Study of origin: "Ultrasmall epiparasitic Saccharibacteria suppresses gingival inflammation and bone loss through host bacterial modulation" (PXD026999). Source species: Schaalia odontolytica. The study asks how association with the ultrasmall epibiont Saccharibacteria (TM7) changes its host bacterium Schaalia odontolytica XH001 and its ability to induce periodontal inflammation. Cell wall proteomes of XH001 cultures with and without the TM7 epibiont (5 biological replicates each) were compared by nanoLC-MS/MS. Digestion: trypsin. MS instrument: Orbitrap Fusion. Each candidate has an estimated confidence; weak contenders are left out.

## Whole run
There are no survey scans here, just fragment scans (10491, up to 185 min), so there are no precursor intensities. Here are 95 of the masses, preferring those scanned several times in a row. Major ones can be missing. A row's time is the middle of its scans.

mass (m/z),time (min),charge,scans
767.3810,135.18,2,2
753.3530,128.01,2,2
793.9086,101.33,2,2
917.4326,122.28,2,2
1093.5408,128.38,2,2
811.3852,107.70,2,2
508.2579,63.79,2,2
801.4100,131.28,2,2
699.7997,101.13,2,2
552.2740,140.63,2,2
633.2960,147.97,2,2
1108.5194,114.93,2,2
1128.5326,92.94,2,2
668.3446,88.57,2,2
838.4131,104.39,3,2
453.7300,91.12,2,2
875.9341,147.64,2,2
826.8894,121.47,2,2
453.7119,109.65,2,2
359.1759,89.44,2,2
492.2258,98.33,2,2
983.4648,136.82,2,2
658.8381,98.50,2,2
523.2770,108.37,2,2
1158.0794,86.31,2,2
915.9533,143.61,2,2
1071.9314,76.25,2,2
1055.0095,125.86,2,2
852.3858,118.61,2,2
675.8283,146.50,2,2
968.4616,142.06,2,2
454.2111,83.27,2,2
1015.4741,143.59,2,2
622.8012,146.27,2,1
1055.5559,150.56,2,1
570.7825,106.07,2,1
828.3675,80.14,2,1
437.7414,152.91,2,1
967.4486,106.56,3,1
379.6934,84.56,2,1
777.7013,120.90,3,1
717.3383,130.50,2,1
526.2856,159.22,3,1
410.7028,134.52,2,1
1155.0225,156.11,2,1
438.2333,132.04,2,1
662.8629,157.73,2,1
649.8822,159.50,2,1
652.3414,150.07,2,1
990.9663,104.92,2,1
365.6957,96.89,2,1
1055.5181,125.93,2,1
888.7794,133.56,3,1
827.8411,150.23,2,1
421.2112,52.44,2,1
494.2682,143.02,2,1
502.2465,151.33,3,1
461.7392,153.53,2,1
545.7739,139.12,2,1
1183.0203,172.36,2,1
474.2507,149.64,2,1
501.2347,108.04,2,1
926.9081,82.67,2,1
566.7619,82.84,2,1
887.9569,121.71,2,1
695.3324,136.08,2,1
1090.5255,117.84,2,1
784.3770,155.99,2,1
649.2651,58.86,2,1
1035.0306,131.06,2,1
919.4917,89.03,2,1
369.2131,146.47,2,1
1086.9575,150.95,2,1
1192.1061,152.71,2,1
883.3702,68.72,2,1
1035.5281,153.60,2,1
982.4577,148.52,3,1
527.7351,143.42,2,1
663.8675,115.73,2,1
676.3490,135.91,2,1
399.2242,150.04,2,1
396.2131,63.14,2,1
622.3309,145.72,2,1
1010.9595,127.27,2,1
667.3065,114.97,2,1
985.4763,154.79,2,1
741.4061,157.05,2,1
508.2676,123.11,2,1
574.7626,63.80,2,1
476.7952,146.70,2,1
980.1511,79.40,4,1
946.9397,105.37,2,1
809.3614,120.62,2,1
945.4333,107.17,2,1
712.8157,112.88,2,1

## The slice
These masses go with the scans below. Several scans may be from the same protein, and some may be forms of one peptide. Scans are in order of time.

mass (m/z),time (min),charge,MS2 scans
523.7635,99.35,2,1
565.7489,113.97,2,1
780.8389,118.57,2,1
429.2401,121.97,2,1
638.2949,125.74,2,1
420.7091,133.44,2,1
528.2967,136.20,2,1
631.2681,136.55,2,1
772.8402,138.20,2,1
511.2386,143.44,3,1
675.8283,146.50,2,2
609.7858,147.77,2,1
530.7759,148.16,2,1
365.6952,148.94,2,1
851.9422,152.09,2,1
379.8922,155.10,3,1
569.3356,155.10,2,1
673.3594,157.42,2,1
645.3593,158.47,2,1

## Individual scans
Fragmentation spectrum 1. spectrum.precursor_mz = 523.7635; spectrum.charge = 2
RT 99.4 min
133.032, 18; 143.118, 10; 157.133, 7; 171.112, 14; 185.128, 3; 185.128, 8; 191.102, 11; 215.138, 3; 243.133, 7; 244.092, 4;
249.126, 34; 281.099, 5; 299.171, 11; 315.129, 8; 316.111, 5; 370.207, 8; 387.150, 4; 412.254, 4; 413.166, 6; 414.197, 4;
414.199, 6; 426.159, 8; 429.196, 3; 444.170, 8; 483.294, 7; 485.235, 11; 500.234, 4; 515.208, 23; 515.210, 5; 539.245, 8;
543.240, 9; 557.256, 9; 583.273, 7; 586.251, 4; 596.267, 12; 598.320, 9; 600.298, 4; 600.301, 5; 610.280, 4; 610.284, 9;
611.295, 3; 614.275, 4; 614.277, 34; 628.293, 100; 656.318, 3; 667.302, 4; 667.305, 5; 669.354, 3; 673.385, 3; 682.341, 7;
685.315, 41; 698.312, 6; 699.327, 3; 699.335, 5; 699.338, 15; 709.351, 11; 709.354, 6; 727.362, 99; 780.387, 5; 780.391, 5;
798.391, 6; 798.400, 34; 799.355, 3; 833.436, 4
Fragment annotation:
ion	m/z
y2	249.126
b2	185.128
b4	429.196
b5	500.234
b6	557.256
b7	628.293
b8	727.362
b9	798.400
b6-H2O	539.245
b7-H2O	610.284
b8-H2O	709.351
b9-H2O	780.387
a2	157.133
a7	600.298
internal AV-CO	143.118
internal AV	171.112
internal DAG	244.092
internal AGAV	299.171
internal DAGA	315.129
internal AED	316.111
internal AEDA	387.150
Peptide: IAEDAGAVAVM [very high]
Source protein: Pyridoxal 5'-phosphate synthase subunit PdxS (pdxS, A0A6N2TR99)

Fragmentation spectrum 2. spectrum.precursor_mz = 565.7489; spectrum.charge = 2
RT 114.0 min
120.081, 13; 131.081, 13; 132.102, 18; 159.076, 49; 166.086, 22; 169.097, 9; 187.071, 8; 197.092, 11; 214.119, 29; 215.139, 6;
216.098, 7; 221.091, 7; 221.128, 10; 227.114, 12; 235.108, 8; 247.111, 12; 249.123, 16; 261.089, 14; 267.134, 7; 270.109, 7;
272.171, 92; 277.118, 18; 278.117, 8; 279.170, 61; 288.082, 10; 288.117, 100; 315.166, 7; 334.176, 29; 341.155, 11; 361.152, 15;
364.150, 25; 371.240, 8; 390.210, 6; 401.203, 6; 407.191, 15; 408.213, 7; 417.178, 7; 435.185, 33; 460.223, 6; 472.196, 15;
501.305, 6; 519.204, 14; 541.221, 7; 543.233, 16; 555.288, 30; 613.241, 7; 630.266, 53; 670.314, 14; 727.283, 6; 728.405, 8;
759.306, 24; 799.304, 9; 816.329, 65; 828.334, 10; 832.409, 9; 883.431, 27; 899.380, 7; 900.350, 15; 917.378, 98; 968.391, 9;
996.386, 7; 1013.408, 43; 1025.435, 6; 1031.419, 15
Fragment annotation:
ion	m/z
y2	227.114
y3	341.155
y4	472.196
y5	543.233
y6	630.266
y7	759.306
y8	816.329
y9	917.378
y10	1031.419
b2	214.119
b3	315.166
y6-NH3	613.241
y8-NH3	799.304
y9-NH3	900.350
y10-H2O	1013.408
b2-NH3	197.092
internal TGE-H2O	270.109
internal TGE	288.117
Peptide: VNTGESAMNHA [very high]
Source protein: Aminopeptidase (CYJ22_04945, A0A2I1I0T7)

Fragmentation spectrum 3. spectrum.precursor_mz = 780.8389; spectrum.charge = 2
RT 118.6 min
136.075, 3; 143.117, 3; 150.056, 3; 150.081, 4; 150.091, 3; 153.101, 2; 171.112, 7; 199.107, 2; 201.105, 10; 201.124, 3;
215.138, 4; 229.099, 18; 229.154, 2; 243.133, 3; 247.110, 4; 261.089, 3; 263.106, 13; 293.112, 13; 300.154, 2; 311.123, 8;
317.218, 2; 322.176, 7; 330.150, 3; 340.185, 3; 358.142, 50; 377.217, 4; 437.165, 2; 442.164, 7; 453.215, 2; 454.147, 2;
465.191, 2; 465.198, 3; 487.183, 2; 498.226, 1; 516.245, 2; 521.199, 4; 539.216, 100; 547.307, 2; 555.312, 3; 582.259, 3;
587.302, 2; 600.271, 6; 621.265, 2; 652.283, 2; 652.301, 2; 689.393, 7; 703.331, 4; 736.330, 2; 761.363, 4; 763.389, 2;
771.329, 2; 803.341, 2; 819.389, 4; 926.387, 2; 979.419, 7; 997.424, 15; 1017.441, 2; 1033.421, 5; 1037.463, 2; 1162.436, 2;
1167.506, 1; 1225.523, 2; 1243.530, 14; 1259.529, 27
Fragment annotation:
ion	m/z
y1	150.056
y2	247.110
y8	803.341
y10	1033.421
y12	1259.529
b2	171.112
b12	1243.530
y2-H2O	229.099
y12-H2O(2+)	621.265
b2-H2O	153.101
b12-H2O	1225.523
a2	143.117
Peptide: VAMPETESSGH(+15.99)TAPM [very low] / VAM(+15.99)PETESSGHTAPM [very low]
These differ only in where the modification sits.
Source protein: Aminopeptidase (CYJ22_04945, A0A2I1I0T7), if the peptide is right

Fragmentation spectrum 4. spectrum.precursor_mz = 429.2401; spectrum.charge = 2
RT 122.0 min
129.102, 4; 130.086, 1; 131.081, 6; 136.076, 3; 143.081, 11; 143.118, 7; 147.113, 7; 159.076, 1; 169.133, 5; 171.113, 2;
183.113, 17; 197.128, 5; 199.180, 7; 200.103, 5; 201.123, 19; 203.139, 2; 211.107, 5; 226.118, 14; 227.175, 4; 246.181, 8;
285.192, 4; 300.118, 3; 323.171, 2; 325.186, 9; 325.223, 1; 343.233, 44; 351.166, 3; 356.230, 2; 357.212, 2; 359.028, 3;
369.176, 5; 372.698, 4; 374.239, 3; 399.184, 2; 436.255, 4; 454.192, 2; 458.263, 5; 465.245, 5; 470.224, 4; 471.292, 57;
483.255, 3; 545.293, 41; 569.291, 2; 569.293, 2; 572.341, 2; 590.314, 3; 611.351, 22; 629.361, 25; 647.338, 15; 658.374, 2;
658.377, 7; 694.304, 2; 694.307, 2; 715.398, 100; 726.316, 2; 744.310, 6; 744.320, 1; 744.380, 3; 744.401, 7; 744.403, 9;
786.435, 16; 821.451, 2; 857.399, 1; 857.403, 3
Fragment annotation:
ion	m/z
y1	147.113
y2	246.181
y3	374.239
y4	471.292
y5	572.341
y6	629.361
y1-H2O	129.102
y1-NH3	130.086
y3-H2O	356.230
y3-NH3	357.212
y6-H2O	611.351
b2-H2O	211.107
b4-H2O	369.176
a2	201.123
internal PQV	325.186
Peptide: EVGTPQVK [very high]
Source protein: Pyridoxal 5'-phosphate synthase subunit PdxS (pdxS, A0A6N2TR99)

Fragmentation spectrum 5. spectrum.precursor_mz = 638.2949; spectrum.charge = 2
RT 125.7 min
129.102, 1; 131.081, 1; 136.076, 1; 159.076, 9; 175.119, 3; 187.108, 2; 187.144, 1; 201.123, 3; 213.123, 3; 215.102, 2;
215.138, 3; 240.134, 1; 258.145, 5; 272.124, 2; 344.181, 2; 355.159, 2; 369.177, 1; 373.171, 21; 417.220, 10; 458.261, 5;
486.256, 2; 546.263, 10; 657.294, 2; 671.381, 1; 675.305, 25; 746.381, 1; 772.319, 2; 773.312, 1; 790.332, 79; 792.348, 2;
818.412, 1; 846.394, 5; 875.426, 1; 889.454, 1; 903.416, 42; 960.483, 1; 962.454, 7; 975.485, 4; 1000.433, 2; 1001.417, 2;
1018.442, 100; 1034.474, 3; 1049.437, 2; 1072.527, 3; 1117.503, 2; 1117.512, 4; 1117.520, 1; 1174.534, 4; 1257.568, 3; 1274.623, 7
Fragment annotation:
ion	m/z
y1	175.119
y4	417.220
y5	546.263
y6	675.305
y7	790.332
y8	903.416
y9	1018.442
y10	1117.512
y11	1174.534
b2	159.076
b3	258.145
b4	373.171
b5	486.256
y6-H2O	657.294
y7-H2O	772.319
y7-NH3	773.312
y9-H2O	1000.433
y9-NH3	1001.417
b3-H2O	240.134
b4-H2O	355.159
a2	131.081
a5	458.261
internal VD-CO	187.108
internal VD	215.102
internal GVD	272.124
Peptide: TGVDIDEEGNAR [very high]
Source protein: Aminopeptidase (CYJ22_04945, A0A2I1I0T7)

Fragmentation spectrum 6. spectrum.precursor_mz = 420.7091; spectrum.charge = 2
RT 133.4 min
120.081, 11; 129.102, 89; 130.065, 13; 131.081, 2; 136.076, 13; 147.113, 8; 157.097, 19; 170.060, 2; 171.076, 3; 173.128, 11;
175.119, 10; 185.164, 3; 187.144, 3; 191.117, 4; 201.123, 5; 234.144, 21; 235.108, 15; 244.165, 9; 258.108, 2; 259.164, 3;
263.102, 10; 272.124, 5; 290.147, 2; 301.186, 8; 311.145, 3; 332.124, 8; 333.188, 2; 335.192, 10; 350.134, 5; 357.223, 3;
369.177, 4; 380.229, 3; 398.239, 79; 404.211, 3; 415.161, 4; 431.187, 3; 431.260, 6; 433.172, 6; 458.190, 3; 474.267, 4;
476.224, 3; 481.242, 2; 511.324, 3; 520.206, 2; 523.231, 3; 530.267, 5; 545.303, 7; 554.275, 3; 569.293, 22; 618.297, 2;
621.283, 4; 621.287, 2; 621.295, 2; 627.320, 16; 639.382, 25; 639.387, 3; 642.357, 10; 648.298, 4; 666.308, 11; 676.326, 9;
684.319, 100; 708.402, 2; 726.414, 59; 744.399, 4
Fragment annotation:
ion	m/z
y1	147.113
y2	234.144
y3	335.192
y5	569.293
y6	684.319
b2	157.097
b3	272.124
y4-H2O	404.211
y6-H2O	666.308
a2	129.102
internal FS	235.108
internal DF	263.102
internal DFS-H2O	332.124
internal DFS	350.134
immonium F	120.081
Peptide: GVDFSTSK [high]
Source protein: Aminopeptidase (CYJ22_04945, A0A2I1I0T7)

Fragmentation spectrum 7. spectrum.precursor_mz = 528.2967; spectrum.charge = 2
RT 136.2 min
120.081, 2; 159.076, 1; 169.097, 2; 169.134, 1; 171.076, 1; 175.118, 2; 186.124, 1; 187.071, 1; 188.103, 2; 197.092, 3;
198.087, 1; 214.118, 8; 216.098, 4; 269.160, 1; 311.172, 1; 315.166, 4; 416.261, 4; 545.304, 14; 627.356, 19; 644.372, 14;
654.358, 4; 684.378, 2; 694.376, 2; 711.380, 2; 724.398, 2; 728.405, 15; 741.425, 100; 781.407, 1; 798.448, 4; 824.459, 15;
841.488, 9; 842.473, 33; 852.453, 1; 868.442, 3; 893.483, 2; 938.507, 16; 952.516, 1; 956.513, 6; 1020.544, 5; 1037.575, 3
Fragment annotation:
ion	m/z
y1	175.118
y3	416.261
y4	545.304
y5	644.372
y6	741.425
y7	842.473
y8	956.513
b2	214.118
b3	315.166
y6-NH3	724.398
y7-H2O	824.459
y8-H2O	938.507
b2-NH3	197.092
a2	186.124
internal NT-CO	188.103
internal NT-H2O	198.087
internal NT	216.098
Peptide: VNTPVEQIR [very high]
Source protein: Aminopeptidase (CYJ22_04945, A0A2I1I0T7)

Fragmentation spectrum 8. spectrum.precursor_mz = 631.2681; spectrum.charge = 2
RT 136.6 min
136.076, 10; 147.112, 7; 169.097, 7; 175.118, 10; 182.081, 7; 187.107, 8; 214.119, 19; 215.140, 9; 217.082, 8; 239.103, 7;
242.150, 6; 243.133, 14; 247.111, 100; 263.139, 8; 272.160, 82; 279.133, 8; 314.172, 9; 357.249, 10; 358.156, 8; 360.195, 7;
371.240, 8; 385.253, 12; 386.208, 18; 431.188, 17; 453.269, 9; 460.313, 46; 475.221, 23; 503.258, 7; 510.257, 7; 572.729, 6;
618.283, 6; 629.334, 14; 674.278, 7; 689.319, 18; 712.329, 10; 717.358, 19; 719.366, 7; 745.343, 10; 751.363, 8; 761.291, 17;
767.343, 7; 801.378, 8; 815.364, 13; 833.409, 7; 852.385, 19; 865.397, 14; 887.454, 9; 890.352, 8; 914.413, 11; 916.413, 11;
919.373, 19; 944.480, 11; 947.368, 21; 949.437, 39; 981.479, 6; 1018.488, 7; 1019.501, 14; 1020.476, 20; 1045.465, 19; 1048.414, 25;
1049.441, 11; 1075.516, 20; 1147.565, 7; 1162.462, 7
Compared with scan 2, the neutral mass is about 131.04 Da heavier. The peaks in common include that scan's b2. Shifted by that mass: scan 2's y2 to 358.156 (y3 here), y5 to 674.278 (y6 here), y7 to 890.352 (y8 here), y8 to 947.368 (y9 here), y9 to 1048.414 (y10 here).
Fragment annotation:
ion	m/z
y3	358.156
y6	674.278
y8	890.352
y9	947.368
y10	1048.414
y11	1162.462
b2	214.119
y11-H2O(2+)	572.729
Peptide: VNTGESAMNHAM [high]
Source protein: Aminopeptidase (CYJ22_04945, A0A2I1I0T7)

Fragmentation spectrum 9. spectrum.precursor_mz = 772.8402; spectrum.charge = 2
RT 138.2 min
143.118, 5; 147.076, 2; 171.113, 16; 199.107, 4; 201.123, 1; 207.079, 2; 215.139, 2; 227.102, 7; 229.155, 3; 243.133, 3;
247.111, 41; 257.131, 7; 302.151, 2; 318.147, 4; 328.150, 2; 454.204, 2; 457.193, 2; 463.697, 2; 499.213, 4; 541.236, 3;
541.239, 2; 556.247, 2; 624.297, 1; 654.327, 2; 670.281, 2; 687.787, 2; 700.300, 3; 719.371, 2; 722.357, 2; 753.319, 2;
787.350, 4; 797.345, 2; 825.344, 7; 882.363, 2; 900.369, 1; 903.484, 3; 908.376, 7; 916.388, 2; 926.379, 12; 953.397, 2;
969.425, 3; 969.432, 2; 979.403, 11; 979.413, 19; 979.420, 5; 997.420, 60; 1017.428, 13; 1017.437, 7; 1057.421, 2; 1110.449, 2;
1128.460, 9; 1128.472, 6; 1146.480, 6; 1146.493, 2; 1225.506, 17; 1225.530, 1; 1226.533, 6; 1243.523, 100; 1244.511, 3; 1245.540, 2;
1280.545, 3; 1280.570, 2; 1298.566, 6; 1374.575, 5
Fragment annotation:
ion	m/z
y2	247.111
y3	318.147
y5	556.247
y7	700.300
y8	787.350
y9	916.388
y10	1017.428
y11	1146.480
y12	1243.523
y13	1374.575
y13(2+)	687.787
b2	171.113
b3	302.151
b13	1298.566
y11-H2O	1128.460
y12-H2O	1225.506
b13-H2O	1280.570
a2	143.118
internal PE-CO	199.107
internal PE	227.102
internal PET	328.150
internal PETE	457.193
Peptide: VAMPETESSGHTAPM [very high]
Source protein: Aminopeptidase (CYJ22_04945, A0A2I1I0T7)

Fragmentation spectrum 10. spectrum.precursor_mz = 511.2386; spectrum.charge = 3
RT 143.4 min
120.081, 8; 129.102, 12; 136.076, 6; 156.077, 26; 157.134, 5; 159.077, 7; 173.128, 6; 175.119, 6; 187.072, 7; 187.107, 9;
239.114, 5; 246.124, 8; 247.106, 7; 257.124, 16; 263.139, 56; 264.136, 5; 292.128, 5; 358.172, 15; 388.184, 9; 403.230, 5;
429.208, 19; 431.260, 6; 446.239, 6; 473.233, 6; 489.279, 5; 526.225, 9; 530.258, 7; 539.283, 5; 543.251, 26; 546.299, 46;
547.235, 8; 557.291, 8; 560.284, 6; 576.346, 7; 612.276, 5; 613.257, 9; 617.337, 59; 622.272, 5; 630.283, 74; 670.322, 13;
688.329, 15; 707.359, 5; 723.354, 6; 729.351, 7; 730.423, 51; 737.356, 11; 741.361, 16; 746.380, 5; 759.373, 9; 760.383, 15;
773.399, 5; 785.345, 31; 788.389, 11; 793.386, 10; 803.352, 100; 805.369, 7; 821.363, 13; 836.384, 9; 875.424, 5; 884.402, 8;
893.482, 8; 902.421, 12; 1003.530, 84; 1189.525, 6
Fragment annotation:
ion	m/z
y1	156.077
y2	257.124
y3	358.172
y4	429.208
y5	543.251
y6	630.283
y7	729.351
b5	473.233
b6	530.258
b8	688.329
b9	803.352
b10	902.421
y2-H2O	239.114
y5-NH3	526.225
y6-H2O	612.276
y6-NH3	613.257
b8-H2O	670.322
b9-H2O	785.345
b10-H2O	884.402
internal GT	159.077
internal GE	187.072
internal VS	187.107
internal NATT	388.184
Peptide: SKGEAGTGDVSNATTH [very high]
Source protein: Pyridoxal 5'-phosphate synthase subunit PdxS (pdxS, A0A6N2TR99)

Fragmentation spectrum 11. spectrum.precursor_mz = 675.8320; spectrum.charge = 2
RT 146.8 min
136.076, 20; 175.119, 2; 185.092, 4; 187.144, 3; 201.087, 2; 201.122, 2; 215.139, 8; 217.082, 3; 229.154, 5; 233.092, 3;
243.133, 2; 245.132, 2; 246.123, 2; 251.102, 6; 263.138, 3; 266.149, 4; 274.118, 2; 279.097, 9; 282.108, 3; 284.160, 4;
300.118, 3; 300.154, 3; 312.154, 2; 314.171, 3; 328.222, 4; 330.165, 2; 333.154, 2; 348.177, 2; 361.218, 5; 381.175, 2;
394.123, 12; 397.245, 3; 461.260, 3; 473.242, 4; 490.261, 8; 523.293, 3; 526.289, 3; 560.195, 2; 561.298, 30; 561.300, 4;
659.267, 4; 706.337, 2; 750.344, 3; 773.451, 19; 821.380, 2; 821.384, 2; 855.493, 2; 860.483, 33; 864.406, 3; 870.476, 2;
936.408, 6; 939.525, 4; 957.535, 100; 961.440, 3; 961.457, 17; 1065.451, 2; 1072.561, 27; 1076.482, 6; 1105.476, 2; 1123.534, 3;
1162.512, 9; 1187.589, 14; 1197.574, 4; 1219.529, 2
Fragment annotation:
ion	m/z
y1	175.119
y3	361.218
y4	490.261
y5	561.300
y7	773.451
y8	860.483
y9	957.535
y10	1072.561
y11	1187.589
b2	279.097
b3	394.123
y9-H2O	939.525
b5-H2O	560.195
b6-H2O	659.267
a2	251.102
internal PS	185.092
internal AE	201.087
internal PSV-H2O	266.149
internal DPS-H2O	282.108
internal PSV	284.160
internal DPS	300.118
internal AEV	300.154
internal IAE	314.171
internal PSVI	397.245
immonium Y	136.076
Peptide: YDDPSVIAEVSR [very high]
Source protein: Pyridoxal 5'-phosphate synthase subunit PdxS (pdxS, A0A6N2TR99)

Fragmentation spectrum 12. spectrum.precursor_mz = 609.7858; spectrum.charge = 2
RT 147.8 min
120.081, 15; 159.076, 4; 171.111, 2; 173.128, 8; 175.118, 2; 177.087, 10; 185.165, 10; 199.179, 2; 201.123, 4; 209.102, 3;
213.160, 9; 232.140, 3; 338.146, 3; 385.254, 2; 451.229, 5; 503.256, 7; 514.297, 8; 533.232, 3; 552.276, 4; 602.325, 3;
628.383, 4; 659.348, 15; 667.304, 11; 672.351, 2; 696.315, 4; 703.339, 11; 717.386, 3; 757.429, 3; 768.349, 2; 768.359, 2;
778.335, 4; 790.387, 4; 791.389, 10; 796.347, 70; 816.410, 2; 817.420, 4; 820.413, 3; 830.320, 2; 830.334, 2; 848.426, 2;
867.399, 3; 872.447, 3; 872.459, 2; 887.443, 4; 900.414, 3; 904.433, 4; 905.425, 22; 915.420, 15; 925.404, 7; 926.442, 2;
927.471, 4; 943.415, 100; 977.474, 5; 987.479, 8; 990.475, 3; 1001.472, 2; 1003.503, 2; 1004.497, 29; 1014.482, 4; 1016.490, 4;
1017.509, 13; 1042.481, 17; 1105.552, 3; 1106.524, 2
Fragment annotation:
ion	m/z
y2	177.087
b2	209.102
b3	338.146
b4	451.229
b5	552.276
b6	667.304
b7	796.347
b8	943.415
b9	1042.481
y2-H2O	159.076
b7-H2O	778.335
b8-H2O	925.404
a7	768.349
a8	915.420
a9	1014.482
internal VA	171.111
immonium F	120.081
Peptide: AHEITDEFVAS [very high]
Source protein: Aminopeptidase (CYJ22_04945, A0A2I1I0T7)

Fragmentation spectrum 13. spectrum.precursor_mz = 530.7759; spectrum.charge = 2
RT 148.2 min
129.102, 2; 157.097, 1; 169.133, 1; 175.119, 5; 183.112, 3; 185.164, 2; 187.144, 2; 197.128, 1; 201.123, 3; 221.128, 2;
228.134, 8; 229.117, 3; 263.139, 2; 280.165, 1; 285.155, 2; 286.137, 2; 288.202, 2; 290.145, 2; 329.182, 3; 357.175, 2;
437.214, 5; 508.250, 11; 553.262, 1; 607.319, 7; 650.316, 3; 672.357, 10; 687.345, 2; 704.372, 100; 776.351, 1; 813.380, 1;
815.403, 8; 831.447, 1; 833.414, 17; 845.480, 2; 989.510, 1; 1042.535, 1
Fragment annotation:
ion	m/z
y1	175.119
y2	290.145
y3	437.214
y4	508.250
y5	607.319
y6	704.372
y7	833.414
y9	989.510
b3	228.134
b4	357.175
y6-NH3	687.345
y7-H2O	815.403
a4	329.182
internal GV-CO	129.102
internal GV	157.097
internal PV-CO	169.133
internal PV	197.128
internal VE-CO	201.123
internal VE	229.117
internal GVE	286.137
Peptide: AGVEPVAFDR [very high]
Source protein: Aminopeptidase (CYJ22_04945, A0A2I1I0T7)

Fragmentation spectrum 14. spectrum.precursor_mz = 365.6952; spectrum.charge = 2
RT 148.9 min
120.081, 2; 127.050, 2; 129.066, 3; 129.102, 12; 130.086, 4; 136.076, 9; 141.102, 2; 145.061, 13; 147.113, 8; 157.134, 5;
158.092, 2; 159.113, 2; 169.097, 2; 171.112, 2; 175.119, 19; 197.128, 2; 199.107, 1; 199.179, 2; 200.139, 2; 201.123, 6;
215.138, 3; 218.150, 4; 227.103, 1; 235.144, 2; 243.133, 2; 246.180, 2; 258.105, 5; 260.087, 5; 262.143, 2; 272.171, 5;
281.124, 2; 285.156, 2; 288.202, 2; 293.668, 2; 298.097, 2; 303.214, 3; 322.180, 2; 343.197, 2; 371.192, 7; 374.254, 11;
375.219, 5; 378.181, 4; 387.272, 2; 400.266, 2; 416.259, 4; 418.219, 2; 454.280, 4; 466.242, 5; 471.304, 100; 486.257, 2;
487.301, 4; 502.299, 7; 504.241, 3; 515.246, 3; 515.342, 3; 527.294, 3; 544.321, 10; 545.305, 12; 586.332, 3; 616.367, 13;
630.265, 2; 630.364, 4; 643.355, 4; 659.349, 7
Fragment annotation:
ion	m/z
y1	175.119
y2	303.214
y3	374.254
y4	471.304
y5	586.332
y5(2+)	293.668
y6	643.355
y6(2+)	322.180
b2	145.061
b3	260.087
y1-NH3	158.092
y4-NH3	454.280
y5-NH3(2+)	285.156
b2-H2O	127.050
internal PA-CO	141.102
internal PA	169.097
internal AK	200.139
Peptide: SGDPAKR [very high]
Source protein: Pyridoxal 5'-phosphate synthase subunit PdxS (pdxS, A0A6N2TR99)

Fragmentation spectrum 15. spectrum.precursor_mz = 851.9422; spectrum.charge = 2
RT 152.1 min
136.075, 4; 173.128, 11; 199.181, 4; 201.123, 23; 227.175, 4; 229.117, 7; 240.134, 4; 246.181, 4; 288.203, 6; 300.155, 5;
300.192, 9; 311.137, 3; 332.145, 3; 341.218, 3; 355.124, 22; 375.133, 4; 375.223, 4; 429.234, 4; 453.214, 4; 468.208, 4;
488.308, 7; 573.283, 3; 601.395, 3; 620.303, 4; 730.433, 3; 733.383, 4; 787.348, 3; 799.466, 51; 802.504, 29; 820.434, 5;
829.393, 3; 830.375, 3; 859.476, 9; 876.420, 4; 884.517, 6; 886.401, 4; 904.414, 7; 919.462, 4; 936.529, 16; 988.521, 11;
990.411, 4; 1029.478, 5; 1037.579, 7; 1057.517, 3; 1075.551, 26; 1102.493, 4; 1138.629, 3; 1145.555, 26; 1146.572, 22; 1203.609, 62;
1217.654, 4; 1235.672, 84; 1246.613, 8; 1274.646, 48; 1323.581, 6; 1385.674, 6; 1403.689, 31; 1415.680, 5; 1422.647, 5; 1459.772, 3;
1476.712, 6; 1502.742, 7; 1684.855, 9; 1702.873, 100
Fragment annotation:
ion	m/z
y2	246.181
y3	375.223
y4	488.308
y5	601.395
y6	730.433
y7	859.476
y8	988.521
y9	1075.551
y11	1203.609
y12	1274.646
y13	1403.689
b2	201.123
b3	300.192
b4	429.234
b11	1102.493
y13-H2O	1385.674
a2	173.128
precursor	1702.873
internal VEA	300.155
Peptide: SLVEAGASEEEILEVK [very high]
Source protein: Aminopeptidase (CYJ22_04945, A0A2I1I0T7)

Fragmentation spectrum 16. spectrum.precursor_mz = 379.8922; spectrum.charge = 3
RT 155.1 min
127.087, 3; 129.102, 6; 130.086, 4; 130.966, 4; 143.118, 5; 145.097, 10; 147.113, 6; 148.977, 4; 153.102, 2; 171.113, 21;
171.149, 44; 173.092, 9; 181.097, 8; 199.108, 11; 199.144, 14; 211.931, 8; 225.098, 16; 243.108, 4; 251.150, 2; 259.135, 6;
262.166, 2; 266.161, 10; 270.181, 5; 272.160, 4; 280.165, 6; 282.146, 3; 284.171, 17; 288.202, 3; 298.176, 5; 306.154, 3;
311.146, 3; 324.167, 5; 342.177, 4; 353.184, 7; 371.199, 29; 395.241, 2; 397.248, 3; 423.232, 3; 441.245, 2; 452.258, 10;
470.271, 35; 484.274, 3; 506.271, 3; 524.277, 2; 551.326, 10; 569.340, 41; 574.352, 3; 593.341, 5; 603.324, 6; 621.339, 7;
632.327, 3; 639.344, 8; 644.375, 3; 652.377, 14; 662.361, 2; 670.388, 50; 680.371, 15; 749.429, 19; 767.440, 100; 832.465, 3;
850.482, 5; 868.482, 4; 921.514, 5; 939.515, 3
Fragment annotation:
ion	m/z
y1	147.113
y2	284.171
y3	371.199
y4	470.271
y6	670.388
y7	767.440
y8	868.482
y9	939.515
b2	199.144
b3	270.181
y1-H2O	129.102
y1-NH3	130.086
y2-H2O	266.161
y4-H2O	452.258
y6-H2O	652.377
y7-H2O	749.429
y8-H2O	850.482
y9-H2O	921.514
a2	171.149
internal VA-CO	143.118
internal AT-CO	145.097
internal VA	171.113
internal AT	173.092
internal TP-H2O	181.097
internal TP	199.108
internal SH	225.098
internal VAT	272.160
internal PTV-H2O	280.165
internal PTV	298.176
internal VSH-H2O	306.154
internal VSH	324.167
internal VVSH	423.232
internal PTVVS	484.274
Peptide: VVATPTVVSHK [very high]
Source protein: Aminopeptidase (CYJ22_04945, A0A2I1I0T7)

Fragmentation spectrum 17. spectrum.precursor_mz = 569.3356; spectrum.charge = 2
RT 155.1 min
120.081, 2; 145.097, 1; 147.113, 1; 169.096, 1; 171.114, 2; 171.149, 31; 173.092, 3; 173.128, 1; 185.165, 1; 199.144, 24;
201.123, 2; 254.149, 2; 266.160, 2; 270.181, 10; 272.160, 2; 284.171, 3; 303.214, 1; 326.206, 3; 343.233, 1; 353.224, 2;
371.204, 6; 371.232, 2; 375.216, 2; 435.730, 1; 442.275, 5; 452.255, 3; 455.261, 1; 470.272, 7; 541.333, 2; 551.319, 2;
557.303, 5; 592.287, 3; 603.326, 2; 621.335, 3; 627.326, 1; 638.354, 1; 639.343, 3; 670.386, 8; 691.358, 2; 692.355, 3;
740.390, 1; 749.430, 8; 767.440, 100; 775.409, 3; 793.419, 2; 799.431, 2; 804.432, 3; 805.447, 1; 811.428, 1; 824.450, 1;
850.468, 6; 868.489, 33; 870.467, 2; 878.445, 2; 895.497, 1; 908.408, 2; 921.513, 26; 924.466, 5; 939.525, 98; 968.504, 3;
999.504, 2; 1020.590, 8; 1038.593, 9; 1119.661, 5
Same neutral mass as scan 16, at another charge and at about the same time. Shared peaks include scan 16's y1, y2, y3, y4, y6, y7, y8 and y9.
Fragment annotation:
ion	m/z
y1	147.113
y2	284.171
y3	371.204
y4	470.272
y6	670.386
y7	767.440
y8	868.489
y9	939.525
y10	1038.593
b2	199.144
b3	270.181
b4	371.232
y2-H2O	266.160
y7-H2O	749.430
y7-H2O(2+)	375.216
y9-H2O	921.513
y10-H2O	1020.590
b6-H2O	551.319
a2	171.149
a4	343.233
internal AT-CO	145.097
internal VA	171.114
internal AT	173.092
internal TV-CO	173.128
internal TV	201.123
internal VAT-H2O	254.149
internal VAT	272.160
internal PTVVSH	621.335
Peptide: VVATPTVVSHK [very high]
Source protein: Aminopeptidase (CYJ22_04945, A0A2I1I0T7)

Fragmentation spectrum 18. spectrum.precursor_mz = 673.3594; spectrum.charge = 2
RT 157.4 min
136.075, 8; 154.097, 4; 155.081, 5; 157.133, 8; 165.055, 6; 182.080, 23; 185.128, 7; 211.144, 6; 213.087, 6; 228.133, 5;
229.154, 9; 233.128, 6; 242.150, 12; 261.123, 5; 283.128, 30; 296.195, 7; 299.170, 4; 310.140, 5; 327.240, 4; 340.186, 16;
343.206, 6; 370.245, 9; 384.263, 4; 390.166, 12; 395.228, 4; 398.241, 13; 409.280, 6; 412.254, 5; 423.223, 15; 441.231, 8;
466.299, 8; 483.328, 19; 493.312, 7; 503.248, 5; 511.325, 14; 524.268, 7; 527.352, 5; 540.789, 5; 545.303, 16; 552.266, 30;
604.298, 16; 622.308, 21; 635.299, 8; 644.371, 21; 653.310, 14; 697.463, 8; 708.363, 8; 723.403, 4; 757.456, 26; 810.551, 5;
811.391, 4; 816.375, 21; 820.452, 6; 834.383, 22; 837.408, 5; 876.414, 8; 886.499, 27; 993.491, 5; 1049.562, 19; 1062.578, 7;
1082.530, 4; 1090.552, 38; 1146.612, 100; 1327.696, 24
Fragment annotation:
ion	m/z
y5	545.303
y6	644.371
y7	757.456
y8	886.499
y9	1049.562
y10	1146.612
internal PYE	390.166
internal PYEL	503.248
immonium Y	136.075
Peptide: QAPYELVAEVAR [very high]
Source protein: Pyridoxal 5'-phosphate synthase subunit PdxS (pdxS, A0A6N2TR99)

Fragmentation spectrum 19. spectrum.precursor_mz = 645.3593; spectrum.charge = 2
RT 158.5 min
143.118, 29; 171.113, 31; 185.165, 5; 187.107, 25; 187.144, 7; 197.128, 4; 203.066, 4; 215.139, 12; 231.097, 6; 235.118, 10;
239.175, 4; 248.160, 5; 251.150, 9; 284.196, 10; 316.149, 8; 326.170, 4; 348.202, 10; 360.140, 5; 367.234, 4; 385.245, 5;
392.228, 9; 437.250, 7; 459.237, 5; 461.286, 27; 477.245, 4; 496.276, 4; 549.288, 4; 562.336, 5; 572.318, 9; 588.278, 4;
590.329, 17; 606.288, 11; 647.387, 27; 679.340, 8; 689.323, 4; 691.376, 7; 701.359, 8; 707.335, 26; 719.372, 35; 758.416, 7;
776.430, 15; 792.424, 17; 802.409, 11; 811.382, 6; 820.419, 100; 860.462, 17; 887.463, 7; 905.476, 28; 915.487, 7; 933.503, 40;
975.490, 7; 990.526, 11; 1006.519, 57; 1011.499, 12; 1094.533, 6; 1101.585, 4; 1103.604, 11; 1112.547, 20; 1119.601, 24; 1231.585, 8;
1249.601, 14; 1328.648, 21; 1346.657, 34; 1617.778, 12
Fragment annotation:
ion	m/z
y2	187.107
y4	437.250
y6	647.387
y7	776.430
y8	905.476
y9	1006.519
y10	1119.601
b2	171.113
b3	284.196
b4	385.245
b9	990.526
b10	1103.604
y7-H2O	758.416
y8-H2O	887.463
y10-H2O	1101.585
b4-H2O	367.234
b5-H2O	496.276
a2	143.118
internal PLH	348.202
internal TEE	360.140
internal PLHL	461.286
internal EPLH	477.245
Peptide: AVITEEPLHLPA [very high]
Source protein: Aminopeptidase (CYJ22_04945, A0A2I1I0T7)

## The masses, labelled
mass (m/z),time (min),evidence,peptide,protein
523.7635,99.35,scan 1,IAEDAGAVAVM,pdxS
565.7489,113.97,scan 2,VNTGESAMNHA,Aminopeptidase (A0A2I1I0T7)
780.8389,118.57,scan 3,VAMPETESSGH(+15.99)TAPM (only a guess),"Aminopeptidase (A0A2I1I0T7), if the peptide is right"
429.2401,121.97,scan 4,EVGTPQVK,pdxS
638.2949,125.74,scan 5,TGVDIDEEGNAR,Aminopeptidase (A0A2I1I0T7)
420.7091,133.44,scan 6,GVDFSTSK,Aminopeptidase (A0A2I1I0T7)
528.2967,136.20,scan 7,VNTPVEQIR,Aminopeptidase (A0A2I1I0T7)
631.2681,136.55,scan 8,VNTGESAMNHAM,Aminopeptidase (A0A2I1I0T7)
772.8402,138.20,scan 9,VAMPETESSGHTAPM,Aminopeptidase (A0A2I1I0T7)
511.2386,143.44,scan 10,SKGEAGTGDVSNATTH,pdxS
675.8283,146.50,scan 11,YDDPSVIAEVSR,pdxS
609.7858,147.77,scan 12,AHEITDEFVAS,Aminopeptidase (A0A2I1I0T7)
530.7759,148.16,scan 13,AGVEPVAFDR,Aminopeptidase (A0A2I1I0T7)
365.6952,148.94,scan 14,SGDPAKR,pdxS
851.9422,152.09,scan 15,SLVEAGASEEEILEVK,Aminopeptidase (A0A2I1I0T7)
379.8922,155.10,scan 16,VVATPTVVSHK,Aminopeptidase (A0A2I1I0T7)
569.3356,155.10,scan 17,VVATPTVVSHK,Aminopeptidase (A0A2I1I0T7)
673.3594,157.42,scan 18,QAPYELVAEVAR,pdxS
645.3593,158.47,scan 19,AVITEEPLHLPA,Aminopeptidase (A0A2I1I0T7)

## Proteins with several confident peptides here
- Scans 1, 4, 10, 11, 14 and 18: 6 peptides of Pyridoxal 5'-phosphate synthase subunit PdxS (pdxS, A0A6N2TR99). These scans cover residues 9-16, 39-49, 154-169, 196-207, 247-253 and 264-275 of its 300 residues.
- Scans 2, 5, 6, 7, 8, 9, 12, 13, 15, 16, 17 and 19: 11 peptides of Aminopeptidase (CYJ22_04945, A0A2I1I0T7). These scans cover residues 2-12, 31-40, 43-53, 157-171, 188-203, 293-301, 343-350, 354-365, 368-379 and 424-435 of its 443 residues. Scan 3 may belong here too.